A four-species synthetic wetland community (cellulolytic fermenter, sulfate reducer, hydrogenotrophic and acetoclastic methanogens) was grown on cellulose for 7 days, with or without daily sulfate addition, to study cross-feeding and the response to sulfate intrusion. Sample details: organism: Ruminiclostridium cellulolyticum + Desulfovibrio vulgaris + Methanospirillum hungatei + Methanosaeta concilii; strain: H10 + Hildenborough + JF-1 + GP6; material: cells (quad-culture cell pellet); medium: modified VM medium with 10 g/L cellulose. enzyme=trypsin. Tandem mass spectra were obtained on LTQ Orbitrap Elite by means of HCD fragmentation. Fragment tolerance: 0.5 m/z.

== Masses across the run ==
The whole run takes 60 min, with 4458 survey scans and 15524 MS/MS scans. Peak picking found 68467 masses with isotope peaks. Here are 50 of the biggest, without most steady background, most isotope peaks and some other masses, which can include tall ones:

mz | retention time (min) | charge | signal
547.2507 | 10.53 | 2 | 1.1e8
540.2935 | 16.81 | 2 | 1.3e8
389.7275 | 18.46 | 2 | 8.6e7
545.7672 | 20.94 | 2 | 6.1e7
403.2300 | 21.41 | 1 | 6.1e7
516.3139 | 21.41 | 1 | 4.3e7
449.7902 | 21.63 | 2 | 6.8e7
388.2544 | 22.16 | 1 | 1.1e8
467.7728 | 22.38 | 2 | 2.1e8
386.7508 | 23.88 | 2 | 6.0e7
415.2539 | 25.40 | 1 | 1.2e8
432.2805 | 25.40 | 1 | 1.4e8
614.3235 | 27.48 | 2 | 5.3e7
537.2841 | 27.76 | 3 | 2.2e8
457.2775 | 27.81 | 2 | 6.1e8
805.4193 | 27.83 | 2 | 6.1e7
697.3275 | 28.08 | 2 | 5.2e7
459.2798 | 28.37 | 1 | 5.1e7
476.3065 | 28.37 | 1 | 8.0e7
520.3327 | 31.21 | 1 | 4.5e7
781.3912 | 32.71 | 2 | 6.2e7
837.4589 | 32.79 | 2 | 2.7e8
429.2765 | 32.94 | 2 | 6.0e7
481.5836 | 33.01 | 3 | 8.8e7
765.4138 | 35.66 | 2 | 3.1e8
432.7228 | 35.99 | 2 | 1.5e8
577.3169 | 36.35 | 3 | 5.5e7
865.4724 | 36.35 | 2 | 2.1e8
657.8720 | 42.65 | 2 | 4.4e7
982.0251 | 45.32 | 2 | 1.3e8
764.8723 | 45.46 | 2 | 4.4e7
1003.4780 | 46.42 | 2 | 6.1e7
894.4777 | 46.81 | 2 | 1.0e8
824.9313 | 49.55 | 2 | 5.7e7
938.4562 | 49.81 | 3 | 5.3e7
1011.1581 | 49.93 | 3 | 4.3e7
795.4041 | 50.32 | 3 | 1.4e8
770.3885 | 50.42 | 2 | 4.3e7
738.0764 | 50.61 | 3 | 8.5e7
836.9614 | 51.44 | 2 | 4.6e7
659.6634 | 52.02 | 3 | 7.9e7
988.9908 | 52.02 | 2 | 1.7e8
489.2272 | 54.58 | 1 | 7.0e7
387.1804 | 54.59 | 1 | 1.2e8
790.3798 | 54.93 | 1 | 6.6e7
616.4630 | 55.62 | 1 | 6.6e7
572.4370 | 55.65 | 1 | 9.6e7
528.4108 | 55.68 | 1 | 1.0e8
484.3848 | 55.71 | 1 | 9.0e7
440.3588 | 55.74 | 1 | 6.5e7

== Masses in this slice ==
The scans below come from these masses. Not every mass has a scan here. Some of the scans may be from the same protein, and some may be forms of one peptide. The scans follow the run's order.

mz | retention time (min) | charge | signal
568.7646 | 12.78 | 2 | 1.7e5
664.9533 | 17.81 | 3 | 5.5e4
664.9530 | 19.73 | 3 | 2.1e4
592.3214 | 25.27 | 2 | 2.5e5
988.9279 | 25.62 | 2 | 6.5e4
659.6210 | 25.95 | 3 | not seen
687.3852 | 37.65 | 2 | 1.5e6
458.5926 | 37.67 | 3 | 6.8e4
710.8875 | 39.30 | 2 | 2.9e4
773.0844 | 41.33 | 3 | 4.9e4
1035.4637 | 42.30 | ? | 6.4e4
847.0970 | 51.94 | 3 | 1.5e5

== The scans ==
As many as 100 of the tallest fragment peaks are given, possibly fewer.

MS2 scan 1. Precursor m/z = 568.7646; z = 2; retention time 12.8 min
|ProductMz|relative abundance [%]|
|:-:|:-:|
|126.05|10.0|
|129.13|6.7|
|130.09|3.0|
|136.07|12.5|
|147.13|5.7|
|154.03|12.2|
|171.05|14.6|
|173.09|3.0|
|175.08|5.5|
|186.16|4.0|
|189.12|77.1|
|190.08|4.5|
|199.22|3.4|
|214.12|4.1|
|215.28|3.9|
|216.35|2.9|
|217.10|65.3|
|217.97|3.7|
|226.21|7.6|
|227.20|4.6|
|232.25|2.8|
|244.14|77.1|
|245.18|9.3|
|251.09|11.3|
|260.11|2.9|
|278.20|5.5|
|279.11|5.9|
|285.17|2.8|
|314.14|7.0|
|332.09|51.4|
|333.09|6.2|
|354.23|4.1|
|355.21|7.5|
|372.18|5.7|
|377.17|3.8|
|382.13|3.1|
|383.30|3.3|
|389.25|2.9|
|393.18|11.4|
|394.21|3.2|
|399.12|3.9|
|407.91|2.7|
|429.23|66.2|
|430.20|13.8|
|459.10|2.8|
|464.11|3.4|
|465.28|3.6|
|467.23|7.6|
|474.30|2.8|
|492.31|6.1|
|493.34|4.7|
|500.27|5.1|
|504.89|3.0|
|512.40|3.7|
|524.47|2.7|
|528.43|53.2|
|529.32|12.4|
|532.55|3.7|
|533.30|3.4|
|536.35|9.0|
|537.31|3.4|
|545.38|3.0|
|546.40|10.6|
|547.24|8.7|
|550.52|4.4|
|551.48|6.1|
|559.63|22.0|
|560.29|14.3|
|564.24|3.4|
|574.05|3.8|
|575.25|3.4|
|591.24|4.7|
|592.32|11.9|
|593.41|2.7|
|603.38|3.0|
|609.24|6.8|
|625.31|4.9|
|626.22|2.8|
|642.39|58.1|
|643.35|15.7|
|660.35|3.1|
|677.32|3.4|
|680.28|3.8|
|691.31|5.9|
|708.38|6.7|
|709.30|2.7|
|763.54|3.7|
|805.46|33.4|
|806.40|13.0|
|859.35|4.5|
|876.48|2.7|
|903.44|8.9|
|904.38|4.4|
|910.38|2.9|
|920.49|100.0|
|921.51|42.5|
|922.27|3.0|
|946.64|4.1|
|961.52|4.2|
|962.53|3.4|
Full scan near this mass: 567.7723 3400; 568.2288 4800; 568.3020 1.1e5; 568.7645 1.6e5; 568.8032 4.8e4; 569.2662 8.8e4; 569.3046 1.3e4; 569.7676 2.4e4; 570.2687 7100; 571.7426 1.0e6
Candidates:
  SEDYNVGQPK	firm, 99%
Source protein: DNA mismatch repair protein MutL (mutL, B8I2Q4)
Ions assigned: 920.49 = y8, 189.12 = a2, 244.14 = y2, 429.23 = y4, 217.10 = b2, 642.39 = y6, 528.43 = y5, 332.09 = b3, 921.51 = y8+i, 805.46 = y7, 559.63 = precursor-H2O(2+), 643.35 = y6+i, 430.20 = y4+i, 806.40 = y7+i, 136.07 = Imm-Y, 529.32 = y5+i, 903.44 = y8-NH3, 467.23 = a4, 226.21 = y2-H2O, 355.21 = y3-NH3, 314.14 = b3-H2O, 609.24 = b5, 129.13 = y1-H2O, 708.38 = b6, 691.31 = b6-NH3, 372.18 = y3, 147.13 = y1, 625.31 = y6-NH3, 591.24 = b5-H2O, 904.38 = y8-NH3+i, 354.23 = y3-H2O, 709.30 = b6+i

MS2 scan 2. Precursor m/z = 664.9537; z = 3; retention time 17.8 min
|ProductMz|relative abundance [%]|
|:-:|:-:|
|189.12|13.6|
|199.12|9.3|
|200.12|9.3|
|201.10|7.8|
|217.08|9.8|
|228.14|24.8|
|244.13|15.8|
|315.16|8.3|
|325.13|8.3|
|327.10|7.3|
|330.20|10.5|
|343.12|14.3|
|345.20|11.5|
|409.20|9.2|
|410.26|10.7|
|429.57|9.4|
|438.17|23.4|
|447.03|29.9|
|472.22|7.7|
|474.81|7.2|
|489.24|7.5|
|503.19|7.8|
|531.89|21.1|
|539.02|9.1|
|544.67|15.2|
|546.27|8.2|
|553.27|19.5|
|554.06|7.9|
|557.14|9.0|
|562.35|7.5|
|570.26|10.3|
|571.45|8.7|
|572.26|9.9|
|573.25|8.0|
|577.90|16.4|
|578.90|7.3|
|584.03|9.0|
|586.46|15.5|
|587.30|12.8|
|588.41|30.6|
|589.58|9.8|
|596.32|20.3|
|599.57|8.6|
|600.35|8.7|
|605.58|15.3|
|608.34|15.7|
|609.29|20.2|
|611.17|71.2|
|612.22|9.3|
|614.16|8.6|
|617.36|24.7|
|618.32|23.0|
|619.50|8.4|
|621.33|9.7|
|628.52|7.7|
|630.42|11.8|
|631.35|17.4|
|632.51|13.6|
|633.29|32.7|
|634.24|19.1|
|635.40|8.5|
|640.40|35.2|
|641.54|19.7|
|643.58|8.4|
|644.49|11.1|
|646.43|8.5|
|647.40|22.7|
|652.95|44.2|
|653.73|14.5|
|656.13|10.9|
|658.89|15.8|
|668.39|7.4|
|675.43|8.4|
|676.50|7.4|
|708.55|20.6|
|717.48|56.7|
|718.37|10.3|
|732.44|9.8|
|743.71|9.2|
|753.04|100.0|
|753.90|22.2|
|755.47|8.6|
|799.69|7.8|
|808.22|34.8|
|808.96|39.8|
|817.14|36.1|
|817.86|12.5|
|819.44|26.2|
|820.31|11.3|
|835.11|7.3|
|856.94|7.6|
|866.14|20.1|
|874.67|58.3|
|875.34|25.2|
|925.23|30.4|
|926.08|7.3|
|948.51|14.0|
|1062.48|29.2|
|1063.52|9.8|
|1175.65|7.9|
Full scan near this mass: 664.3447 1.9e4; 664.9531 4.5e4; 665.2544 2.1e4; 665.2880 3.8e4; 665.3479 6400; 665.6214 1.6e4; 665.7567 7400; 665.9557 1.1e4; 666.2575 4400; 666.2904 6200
Candidates:
  GSTDQAEEINESVSHM(+15.99)DK	firm, 99%
Source protein: Methyl-accepting chemotaxis sensory transducer (Ccel_3226, B8I0W0)
Ions assigned: 753.04 = y13(2+), 874.67 = y15(2+), 717.48 = y12(2+), 652.95 = y11(2+), 817.14 = y14(2+), 633.29 = y5, 588.41 = y10(2+), 925.23 = y16(2+), 1062.48 = y9, 819.44 = y7, 228.14 = b3-H2O, 531.89 = y9(2+), 631.35 = b12(2+), 244.13 = y2-H2O, 343.12 = b4-H2O, 948.51 = y8, 820.31 = y7+i, 1063.52 = y9+i, 732.44 = y6, 409.20 = y3, 546.27 = y4, 1175.65 = y10, 472.22 = b5-NH3, 489.24 = b5, 474.81 = y8(2+)

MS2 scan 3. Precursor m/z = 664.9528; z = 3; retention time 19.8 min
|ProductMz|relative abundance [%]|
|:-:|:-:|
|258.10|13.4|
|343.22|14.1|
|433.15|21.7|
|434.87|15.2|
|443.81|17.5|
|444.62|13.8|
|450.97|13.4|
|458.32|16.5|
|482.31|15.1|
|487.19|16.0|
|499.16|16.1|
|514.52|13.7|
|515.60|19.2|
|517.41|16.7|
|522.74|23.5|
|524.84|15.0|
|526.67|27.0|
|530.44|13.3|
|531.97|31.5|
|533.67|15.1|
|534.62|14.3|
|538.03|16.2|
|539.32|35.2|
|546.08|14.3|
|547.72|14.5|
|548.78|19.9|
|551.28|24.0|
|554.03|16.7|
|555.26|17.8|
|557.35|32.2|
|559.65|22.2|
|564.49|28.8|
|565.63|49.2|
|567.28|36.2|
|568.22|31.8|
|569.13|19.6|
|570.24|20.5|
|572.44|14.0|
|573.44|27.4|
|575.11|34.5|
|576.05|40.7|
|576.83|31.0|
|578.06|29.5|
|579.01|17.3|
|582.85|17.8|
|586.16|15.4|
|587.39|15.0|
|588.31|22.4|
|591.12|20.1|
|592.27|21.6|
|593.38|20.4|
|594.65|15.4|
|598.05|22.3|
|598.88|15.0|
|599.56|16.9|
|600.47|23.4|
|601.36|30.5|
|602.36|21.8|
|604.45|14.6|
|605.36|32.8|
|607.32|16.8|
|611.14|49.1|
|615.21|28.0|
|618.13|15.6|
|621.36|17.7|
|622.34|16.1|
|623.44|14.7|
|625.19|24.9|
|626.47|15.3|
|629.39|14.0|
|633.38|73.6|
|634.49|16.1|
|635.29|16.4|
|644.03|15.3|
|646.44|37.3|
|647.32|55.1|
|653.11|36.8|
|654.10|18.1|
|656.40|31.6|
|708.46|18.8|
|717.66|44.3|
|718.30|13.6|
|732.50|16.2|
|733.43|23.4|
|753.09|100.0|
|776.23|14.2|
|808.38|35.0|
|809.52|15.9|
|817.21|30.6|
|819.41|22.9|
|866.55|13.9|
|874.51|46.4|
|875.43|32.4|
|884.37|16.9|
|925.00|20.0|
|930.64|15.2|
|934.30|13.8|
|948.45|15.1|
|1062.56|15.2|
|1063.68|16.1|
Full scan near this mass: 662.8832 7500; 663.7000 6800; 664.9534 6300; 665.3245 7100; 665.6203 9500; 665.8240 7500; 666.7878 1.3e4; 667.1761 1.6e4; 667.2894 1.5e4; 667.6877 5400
The same precursor as scan 2, but 2 min later. The peaks in common include that scan's y9, y9(2+), y11(2+), y12(2+), y13(2+), y14(2+), y15(2+) and y16(2+).
Candidates:
  GSTDQAEEINESVSHM(+15.99)DK	firm, 99%
Source protein: Methyl-accepting chemotaxis sensory transducer (Ccel_3226, B8I0W0)
Ions assigned: 753.09 = y13(2+), 633.38 = y5, 874.51 = y15(2+), 717.66 = y12(2+), 653.11 = y11(2+), 531.97 = y9(2+), 817.21 = y14(2+), 819.41 = y7, 925.00 = y16(2+), 732.50 = y6, 634.49 = y5+i, 1062.56 = y9, 948.45 = y8, 546.08 = y4, 866.55 = b16(2+)

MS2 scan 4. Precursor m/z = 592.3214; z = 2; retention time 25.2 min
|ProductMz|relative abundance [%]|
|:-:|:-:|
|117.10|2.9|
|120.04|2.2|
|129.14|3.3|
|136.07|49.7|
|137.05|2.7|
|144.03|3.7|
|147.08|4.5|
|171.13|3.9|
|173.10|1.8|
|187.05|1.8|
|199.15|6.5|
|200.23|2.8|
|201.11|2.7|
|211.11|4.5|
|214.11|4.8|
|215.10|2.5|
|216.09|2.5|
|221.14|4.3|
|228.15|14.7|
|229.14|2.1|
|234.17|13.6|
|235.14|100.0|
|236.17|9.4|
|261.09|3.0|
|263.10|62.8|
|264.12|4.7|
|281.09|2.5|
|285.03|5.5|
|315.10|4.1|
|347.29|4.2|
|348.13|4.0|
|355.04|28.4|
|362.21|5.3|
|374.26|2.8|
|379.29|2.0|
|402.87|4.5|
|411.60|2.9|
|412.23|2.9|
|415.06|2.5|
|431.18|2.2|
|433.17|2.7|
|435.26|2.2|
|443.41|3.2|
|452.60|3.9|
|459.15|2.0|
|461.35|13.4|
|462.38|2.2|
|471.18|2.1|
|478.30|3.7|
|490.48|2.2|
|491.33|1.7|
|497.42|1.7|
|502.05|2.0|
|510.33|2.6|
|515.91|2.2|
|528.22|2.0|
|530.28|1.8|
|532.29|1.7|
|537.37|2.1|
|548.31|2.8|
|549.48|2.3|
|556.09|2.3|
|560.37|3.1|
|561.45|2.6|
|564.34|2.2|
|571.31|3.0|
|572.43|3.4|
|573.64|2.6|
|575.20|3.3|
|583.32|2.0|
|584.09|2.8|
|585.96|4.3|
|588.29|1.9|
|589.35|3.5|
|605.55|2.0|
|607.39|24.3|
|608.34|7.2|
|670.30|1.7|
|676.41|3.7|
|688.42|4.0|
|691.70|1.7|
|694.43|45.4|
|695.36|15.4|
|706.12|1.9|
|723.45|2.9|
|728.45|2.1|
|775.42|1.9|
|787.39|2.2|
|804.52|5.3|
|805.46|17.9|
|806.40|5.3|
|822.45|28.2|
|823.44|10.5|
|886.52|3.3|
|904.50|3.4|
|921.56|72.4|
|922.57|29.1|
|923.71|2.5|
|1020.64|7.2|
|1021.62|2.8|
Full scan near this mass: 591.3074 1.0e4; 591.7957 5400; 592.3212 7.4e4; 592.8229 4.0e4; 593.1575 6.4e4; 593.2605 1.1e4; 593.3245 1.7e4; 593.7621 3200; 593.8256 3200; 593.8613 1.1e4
Candidates:
  YVVQSPYISK	firm, 99%
Source protein: D-glucuronyl C5-epimerase C-terminal domain-containing protein (Ccel_1929, B8I3D4)
Ions assigned: 235.14 = a2, 921.56 = y8, 263.10 = b2, 694.43 = y6, 922.57 = y8+i, 822.45 = y7, 607.39 = y5, 805.46 = y7-NH3, 695.36 = y6+i, 234.17 = y2, 461.35 = y8(2+), 823.44 = y7+i, 608.34 = y5+i, 1020.64 = y9, 804.52 = y7-H2O, 362.21 = b3, 806.40 = y7-NH3+i, 147.08 = y1, 347.29 = y3, 676.41 = y6-H2O, 589.35 = y5-H2O, 904.50 = y8-NH3, 129.14 = y1-H2O, 560.37 = b5-NH3, 1021.62 = y9+i, 510.33 = y4

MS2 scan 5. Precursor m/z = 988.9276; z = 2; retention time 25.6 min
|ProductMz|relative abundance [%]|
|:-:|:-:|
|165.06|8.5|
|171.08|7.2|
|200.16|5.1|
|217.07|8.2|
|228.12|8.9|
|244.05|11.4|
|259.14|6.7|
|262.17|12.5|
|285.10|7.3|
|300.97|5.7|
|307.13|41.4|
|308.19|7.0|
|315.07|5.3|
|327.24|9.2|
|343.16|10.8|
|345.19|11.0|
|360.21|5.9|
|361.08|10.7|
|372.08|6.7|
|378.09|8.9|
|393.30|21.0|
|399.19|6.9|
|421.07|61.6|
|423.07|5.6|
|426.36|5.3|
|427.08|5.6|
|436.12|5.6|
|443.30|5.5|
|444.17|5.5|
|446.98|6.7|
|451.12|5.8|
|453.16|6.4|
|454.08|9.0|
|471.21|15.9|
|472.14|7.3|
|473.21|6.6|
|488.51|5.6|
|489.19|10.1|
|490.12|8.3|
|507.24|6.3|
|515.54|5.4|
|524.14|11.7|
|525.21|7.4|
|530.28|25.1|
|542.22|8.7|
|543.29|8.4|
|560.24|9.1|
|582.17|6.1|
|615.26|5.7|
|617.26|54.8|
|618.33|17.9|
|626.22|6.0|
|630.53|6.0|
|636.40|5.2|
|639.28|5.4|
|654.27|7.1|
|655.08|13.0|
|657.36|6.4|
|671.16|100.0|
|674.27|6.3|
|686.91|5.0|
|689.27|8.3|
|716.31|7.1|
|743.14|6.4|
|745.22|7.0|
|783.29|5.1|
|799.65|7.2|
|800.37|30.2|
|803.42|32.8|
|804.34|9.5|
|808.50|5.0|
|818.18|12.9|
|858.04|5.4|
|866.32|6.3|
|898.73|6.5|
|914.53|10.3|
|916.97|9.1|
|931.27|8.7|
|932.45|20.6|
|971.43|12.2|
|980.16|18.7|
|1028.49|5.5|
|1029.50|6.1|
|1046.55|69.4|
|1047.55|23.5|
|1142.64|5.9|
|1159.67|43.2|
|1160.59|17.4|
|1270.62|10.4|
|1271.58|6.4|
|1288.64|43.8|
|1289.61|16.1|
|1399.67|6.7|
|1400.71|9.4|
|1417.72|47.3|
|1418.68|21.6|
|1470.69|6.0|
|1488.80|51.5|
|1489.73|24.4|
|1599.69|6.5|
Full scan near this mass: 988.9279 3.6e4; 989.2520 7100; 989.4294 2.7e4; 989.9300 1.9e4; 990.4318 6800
Relative to scan 3, the neutral mass is about 16.00 Da lighter. Moved by the same mass: scan 3's y4 to 530.28, y5 to 617.26, y6 to 716.31, y7 to 803.42, y8 to 932.45.
Candidates:
  GSTDQAEEINESVSHMDK	firm, 99%
Source protein: Methyl-accepting chemotaxis sensory transducer (Ccel_3226, B8I0W0)
Ions assigned: 1046.55 = y9, 617.26 = y5, 1488.80 = y13, 1417.72 = y12, 1288.64 = y11, 1159.67 = y10, 803.42 = y7, 800.37 = b8-H2O, 530.28 = y4, 1489.73 = y13+i, 1047.55 = y9+i, 1418.68 = y12+i, 393.30 = y3, 932.45 = y8, 980.16 = precursor-H2O(2+), 618.33 = y5+i, 1160.59 = y10+i, 1289.61 = y11+i, 471.21 = b5-H2O, 262.17 = y2, 343.16 = b4-H2O, 361.08 = b4, 1270.62 = y11-H2O, 914.53 = y8-H2O or b9-NH3, 489.19 = b5, 804.34 = y7+i, 1400.71 = y12-NH3, 916.97 = y16(2+), 560.24 = b6, 228.12 = b3-H2O, 542.22 = b6-H2O, 689.27 = b7, 716.31 = y6, 1399.67 = y12-H2O, 1599.69 = y14-NH3, 1029.50 = y9-NH3, 1470.69 = y13-H2O, 1142.64 = y10-NH3

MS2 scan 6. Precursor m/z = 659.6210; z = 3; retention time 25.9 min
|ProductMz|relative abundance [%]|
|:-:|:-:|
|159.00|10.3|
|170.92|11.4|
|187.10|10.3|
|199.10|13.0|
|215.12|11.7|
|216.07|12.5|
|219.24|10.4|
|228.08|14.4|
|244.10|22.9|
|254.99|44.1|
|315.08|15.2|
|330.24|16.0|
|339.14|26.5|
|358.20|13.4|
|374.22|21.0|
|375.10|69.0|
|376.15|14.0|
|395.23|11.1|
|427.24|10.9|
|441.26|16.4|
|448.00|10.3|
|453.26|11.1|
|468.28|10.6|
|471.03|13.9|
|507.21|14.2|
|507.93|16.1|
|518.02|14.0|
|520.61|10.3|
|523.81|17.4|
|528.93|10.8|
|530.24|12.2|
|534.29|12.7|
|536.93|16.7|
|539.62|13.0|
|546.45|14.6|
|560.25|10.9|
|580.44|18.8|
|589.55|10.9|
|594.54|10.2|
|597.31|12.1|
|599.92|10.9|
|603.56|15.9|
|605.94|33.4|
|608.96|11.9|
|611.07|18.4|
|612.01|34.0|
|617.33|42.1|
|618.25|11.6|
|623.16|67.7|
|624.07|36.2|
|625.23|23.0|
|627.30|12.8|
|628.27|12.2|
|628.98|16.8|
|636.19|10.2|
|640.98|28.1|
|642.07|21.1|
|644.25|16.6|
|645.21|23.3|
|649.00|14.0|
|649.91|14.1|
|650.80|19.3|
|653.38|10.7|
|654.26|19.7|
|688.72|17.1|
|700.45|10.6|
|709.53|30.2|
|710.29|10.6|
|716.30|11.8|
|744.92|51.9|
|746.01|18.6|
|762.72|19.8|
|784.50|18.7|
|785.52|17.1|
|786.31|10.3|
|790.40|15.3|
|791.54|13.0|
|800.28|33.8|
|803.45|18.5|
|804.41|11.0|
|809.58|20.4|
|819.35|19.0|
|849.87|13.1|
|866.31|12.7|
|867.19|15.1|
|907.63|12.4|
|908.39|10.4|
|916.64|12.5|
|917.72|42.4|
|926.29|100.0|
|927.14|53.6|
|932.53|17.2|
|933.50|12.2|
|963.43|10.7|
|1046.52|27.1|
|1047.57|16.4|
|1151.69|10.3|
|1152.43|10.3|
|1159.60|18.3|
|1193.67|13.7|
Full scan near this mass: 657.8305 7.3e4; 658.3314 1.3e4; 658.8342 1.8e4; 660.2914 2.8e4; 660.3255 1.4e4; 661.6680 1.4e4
The same neutral mass as scan 5, at another charge and at about the same time. Shared peaks include that scan's b6, y4, y5, y6, y7, y8, y9 and y10.
Candidates:
  GSTDQAEEINESVSHMDK	firm, 99%
Source protein: Methyl-accepting chemotaxis sensory transducer (Ccel_3226, B8I0W0)
Ions assigned: 744.92 = y13(2+), 617.33 = y5, 612.01 = y16(3+), 709.53 = y12(2+), 1046.52 = y9, 580.44 = y10(2+), 803.45 = y7, 1159.60 = y10, 932.53 = y8, 1047.57 = y9+i, 228.08 = b3-H2O, 866.31 = y15(2+), 933.50 = y8+i, 530.24 = y4, 716.30 = y6, 618.25 = y5+i, 804.41 = y7+i, 560.25 = b6

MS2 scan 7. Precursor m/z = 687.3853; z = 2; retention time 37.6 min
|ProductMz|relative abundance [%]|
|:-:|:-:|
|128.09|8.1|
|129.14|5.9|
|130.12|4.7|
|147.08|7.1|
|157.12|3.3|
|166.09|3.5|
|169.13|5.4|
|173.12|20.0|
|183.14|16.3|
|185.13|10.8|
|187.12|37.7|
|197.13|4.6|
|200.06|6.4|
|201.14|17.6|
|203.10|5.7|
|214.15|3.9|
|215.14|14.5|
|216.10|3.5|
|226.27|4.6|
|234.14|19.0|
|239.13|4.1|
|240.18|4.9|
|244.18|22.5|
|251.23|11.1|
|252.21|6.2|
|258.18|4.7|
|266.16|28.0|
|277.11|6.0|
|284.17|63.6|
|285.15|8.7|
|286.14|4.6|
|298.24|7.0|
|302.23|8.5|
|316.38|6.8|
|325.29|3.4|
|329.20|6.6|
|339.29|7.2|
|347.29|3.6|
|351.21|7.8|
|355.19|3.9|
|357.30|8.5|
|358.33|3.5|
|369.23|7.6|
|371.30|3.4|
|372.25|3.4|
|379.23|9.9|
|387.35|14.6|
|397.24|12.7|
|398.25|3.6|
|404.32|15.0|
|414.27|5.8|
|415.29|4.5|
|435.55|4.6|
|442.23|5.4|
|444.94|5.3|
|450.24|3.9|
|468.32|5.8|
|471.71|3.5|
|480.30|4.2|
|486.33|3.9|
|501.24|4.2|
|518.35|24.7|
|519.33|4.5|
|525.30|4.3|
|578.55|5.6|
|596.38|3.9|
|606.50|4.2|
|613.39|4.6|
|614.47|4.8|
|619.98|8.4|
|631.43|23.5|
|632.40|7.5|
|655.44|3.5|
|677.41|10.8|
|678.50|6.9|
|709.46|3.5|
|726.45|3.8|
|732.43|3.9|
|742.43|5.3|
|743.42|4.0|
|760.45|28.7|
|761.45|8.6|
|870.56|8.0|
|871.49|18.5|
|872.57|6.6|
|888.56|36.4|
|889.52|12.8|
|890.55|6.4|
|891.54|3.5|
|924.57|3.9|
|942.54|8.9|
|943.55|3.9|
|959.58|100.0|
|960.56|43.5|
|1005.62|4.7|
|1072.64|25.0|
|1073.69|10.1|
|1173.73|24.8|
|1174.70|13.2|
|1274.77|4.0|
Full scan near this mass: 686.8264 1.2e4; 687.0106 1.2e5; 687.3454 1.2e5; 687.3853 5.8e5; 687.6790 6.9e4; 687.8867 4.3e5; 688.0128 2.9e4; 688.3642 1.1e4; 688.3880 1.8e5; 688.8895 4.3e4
Candidates:
  VTTIAQEINGLSK	firm, 99%
Source protein: Methyl-accepting chemotaxis sensory transducer (Ccel_3226, B8I0W0)
Ions assigned: 959.58 = y9, 284.17 = b3-H2O, 960.56 = y9+i, 888.56 = y8, 760.45 = y7, 1072.64 = y10, 1173.73 = y11, 518.35 = y5, 631.43 = y6, 173.12 = a2, 234.14 = y2, 871.49 = y8-NH3, 201.14 = b2, 183.14 = b2-H2O, 404.32 = y4, 387.35 = a4, 1174.70 = y11+i, 889.52 = y8+i, 397.24 = b4-H2O, 1073.69 = y10+i, 942.54 = y9-NH3 or a9, 761.45 = y7+i, 302.23 = b3, 870.56 = y8-H2O, 632.40 = y6+i, 147.08 = y1, 872.57 = y8-NH3+i, 468.32 = b5-H2O, 742.43 = y7-H2O, 613.39 = y6-H2O, 519.33 = y5+i, 480.30 = y9(2+), 1274.77 = y12, 596.38 = b6-H2O, 486.33 = b5, 726.45 = b7-NH3, 347.29 = y3, 398.25 = b4-H2O+i

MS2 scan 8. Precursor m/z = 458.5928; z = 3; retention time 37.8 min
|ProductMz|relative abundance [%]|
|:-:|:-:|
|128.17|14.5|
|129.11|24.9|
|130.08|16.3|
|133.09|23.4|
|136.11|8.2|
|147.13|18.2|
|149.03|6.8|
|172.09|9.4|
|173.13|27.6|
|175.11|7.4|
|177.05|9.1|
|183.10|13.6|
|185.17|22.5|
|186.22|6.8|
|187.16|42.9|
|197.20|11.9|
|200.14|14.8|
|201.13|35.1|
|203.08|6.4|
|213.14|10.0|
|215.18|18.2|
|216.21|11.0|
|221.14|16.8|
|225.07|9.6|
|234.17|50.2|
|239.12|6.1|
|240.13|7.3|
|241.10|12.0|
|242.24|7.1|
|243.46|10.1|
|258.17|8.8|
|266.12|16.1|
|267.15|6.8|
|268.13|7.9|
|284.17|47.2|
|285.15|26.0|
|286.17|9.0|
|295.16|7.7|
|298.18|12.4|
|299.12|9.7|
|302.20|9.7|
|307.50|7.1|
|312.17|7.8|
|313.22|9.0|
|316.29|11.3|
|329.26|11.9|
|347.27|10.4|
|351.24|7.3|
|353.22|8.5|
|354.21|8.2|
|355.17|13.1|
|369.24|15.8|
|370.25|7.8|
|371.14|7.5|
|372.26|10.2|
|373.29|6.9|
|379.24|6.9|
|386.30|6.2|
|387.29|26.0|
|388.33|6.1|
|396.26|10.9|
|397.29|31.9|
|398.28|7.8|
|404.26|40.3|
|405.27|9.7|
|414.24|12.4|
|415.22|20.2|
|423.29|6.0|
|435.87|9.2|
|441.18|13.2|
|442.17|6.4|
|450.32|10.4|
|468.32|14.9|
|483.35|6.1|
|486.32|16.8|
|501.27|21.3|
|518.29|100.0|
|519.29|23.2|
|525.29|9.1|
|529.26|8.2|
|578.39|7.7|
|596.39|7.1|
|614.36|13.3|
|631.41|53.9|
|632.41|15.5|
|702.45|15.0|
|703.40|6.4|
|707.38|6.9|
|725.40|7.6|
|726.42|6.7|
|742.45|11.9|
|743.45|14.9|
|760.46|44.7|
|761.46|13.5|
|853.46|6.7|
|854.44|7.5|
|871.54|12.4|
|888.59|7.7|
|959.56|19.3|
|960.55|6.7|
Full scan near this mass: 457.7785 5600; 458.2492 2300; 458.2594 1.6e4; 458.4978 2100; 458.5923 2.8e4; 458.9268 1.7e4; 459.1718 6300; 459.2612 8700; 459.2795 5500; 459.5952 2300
The same neutral mass as scan 7, in a different charge state and at about the same time. Shared peaks include that scan's y2, y3, y4, y5, y6, y7, y8 and y9.
Candidates:
  VTTIAQEINGLSK	firm, 99%
Source protein: Methyl-accepting chemotaxis sensory transducer (Ccel_3226, B8I0W0)
Ions assigned: 518.29 = y5, 631.41 = y6, 234.17 = y2, 284.17 = b3-H2O, 760.46 = y7, 404.26 = y4, 201.13 = b2, 397.29 = b4-H2O, 173.13 = a2, 387.29 = y4-NH3 or a4, 129.11 = y1-H2O, 519.29 = y5+i, 501.27 = y5-NH3, 415.22 = b4, 959.56 = y9, 147.13 = y1, 486.32 = b5, 632.41 = y6+i, 468.32 = b5-H2O, 743.45 = b7, 183.10 = b2-H2O, 761.46 = y7+i, 614.36 = b6 or b12(2+), 329.26 = y3-H2O, 316.29 = y6(2+), 347.27 = y3, 405.27 = y4+i, 302.20 = b3, 398.28 = b4-H2O+i, 578.39 = y11-H2O(2+), 888.59 = y8, 725.40 = b7-H2O, 596.39 = b6-H2O, 960.55 = y9+i, 386.30 = y4-H2O

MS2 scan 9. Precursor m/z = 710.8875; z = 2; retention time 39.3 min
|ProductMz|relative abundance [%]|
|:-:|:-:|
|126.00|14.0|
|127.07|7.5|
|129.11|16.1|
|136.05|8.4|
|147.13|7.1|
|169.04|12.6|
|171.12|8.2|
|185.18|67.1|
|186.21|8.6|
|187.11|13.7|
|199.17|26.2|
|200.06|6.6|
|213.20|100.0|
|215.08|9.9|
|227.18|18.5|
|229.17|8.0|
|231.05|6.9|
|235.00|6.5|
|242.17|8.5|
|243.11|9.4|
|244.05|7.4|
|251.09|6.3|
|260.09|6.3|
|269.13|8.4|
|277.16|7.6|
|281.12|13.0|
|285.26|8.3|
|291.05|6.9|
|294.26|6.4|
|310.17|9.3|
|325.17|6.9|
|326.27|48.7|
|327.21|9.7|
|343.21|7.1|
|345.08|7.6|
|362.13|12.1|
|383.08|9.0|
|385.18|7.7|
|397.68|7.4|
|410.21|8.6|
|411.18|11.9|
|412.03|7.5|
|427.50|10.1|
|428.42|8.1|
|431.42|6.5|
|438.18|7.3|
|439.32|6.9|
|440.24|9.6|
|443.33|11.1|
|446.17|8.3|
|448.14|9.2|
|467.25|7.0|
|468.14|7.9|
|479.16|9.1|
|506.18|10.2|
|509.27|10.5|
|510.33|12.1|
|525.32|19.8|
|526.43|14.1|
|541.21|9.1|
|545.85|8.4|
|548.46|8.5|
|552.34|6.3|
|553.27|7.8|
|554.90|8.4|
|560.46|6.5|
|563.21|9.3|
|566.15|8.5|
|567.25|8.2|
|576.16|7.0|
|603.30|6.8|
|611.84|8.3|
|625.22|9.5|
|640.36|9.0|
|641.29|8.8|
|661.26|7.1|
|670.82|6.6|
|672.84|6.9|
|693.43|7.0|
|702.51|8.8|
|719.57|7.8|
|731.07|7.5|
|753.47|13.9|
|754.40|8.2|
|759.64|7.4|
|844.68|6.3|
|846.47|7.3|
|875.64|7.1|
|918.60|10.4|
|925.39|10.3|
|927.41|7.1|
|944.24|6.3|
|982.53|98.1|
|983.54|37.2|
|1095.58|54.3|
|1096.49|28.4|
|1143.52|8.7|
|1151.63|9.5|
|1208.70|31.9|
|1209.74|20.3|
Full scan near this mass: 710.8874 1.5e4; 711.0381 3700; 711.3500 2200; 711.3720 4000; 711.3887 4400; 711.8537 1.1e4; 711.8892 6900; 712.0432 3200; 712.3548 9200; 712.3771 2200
Candidates:
  VILLGGDIDYNTK	firm, 99%
Source protein: Transcriptional regulator, DeoR family (Ccel_2688, B8I713)
Ions assigned: 213.20 = b2, 982.53 = y9, 185.18 = a2, 1095.58 = y10, 326.27 = b3, 983.54 = y9+i, 1208.70 = y11, 1096.49 = y10+i, 1209.74 = y11+i, 525.32 = y4, 129.11 = y1-H2O, 753.47 = y6, 362.13 = y3, 925.39 = y8, 640.36 = y5, 548.46 = y10(2+), 136.05 = Imm-Y, 754.40 = y6+i, 553.27 = b6, 147.13 = y1, 439.32 = b4

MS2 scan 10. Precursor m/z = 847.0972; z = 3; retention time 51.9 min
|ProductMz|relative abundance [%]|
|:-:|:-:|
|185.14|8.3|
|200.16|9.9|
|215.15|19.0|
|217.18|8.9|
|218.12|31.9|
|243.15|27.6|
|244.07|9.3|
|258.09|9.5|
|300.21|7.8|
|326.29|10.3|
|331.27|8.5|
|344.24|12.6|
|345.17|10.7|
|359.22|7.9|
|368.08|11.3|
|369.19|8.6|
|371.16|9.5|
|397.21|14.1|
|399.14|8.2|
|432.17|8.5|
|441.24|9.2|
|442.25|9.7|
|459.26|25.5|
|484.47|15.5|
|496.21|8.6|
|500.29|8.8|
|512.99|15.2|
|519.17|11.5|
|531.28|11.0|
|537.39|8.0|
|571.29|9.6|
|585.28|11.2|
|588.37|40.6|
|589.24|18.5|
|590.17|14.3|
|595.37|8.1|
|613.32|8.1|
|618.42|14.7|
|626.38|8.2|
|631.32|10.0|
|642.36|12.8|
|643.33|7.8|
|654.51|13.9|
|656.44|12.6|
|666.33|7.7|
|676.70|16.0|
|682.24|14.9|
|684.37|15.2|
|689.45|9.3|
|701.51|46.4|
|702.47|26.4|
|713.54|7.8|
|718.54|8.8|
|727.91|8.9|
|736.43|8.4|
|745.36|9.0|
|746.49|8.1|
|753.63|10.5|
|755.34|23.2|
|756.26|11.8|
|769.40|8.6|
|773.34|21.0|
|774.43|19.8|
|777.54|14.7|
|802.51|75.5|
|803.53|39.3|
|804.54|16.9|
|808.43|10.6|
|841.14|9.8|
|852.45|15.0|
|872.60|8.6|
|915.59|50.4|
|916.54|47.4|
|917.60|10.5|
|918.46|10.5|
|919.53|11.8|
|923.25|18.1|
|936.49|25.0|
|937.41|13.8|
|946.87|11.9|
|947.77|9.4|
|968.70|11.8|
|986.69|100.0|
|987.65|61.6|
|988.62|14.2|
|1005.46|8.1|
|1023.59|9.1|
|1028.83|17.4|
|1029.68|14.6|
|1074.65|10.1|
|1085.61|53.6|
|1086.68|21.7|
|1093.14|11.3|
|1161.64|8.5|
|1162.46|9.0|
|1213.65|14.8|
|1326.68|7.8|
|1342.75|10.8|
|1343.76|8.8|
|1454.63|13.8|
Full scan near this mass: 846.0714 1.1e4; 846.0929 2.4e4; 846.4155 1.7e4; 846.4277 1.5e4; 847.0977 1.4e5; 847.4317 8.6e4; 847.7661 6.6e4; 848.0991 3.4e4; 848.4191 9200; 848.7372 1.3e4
Candidates:
  IETASEAAYSSSEQVALTIEQIAK	firm, 99%
Source protein: Methyl-accepting chemotaxis sensory transducer (Ccel_3226, B8I0W0)
Ions assigned: 986.69 = y9, 802.51 = y7, 987.65 = y9+i, 1085.61 = y10, 915.59 = y8, 701.51 = y6, 588.37 = y5, 803.53 = y7+i, 218.12 = y2, 243.15 = b2, 459.26 = y4, 936.49 = b9, 755.34 = b8-H2O, 1086.68 = y10+i, 773.34 = b8, 215.15 = a2, 589.24 = y5+i, 684.37 = b7-H2O or y6-NH3, 1213.65 = y11 or y23(2+), 777.54 = b15(2+), 397.21 = b4-H2O, 1454.63 = b14, 937.41 = b9+i, 344.24 = b3, 919.53 = y17(2+), 756.26 = b8-H2O+i, 1342.75 = y12, 918.46 = b9-H2O, 326.29 = b3-H2O, 631.32 = b6, 200.16 = y2-H2O, 1023.59 = b10, 727.91 = b14(2+), 1343.76 = y12+i, 331.27 = y3, 1161.64 = b22(2+), 613.32 = b6-H2O, 1005.46 = b10-H2O, 1326.68 = b13

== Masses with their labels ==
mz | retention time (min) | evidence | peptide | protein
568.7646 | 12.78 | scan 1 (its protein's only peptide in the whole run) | SEDYNVGQPK | mutL (rests on one peptide)
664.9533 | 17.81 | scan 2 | GSTDQAEEINESVSHM(+15.99)DK | Methyl-accepting chemotaxis sensory transducer (B8I0W0)
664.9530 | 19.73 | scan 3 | GSTDQAEEINESVSHM(+15.99)DK | Methyl-accepting chemotaxis sensory transducer (B8I0W0)
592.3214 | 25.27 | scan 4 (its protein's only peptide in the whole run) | YVVQSPYISK | D-glucuronyl C5-epimerase C-terminal domain-containing protein (B8I3D4) (rests on one peptide)
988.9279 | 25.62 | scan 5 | GSTDQAEEINESVSHMDK | Methyl-accepting chemotaxis sensory transducer (B8I0W0)
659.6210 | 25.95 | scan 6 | GSTDQAEEINESVSHMDK | Methyl-accepting chemotaxis sensory transducer (B8I0W0)
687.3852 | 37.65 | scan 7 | VTTIAQEINGLSK | Methyl-accepting chemotaxis sensory transducer (B8I0W0)
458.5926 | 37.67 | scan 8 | VTTIAQEINGLSK | Methyl-accepting chemotaxis sensory transducer (B8I0W0)
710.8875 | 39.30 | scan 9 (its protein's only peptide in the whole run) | VILLGGDIDYNTK | Transcriptional regulator, DeoR family (B8I713) (rests on one peptide)
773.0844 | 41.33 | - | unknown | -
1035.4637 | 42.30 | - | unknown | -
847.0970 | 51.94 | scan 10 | IETASEAAYSSSEQVALTIEQIAK | Methyl-accepting chemotaxis sensory transducer (B8I0W0)

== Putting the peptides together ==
- Scans 2, 3, 5, 6, 7, 8 and 10: 3 peptides of Methyl-accepting chemotaxis sensory transducer (Ccel_3226, B8I0W0). These scans cover residues 442-483 and 498-510 of its 732 residues.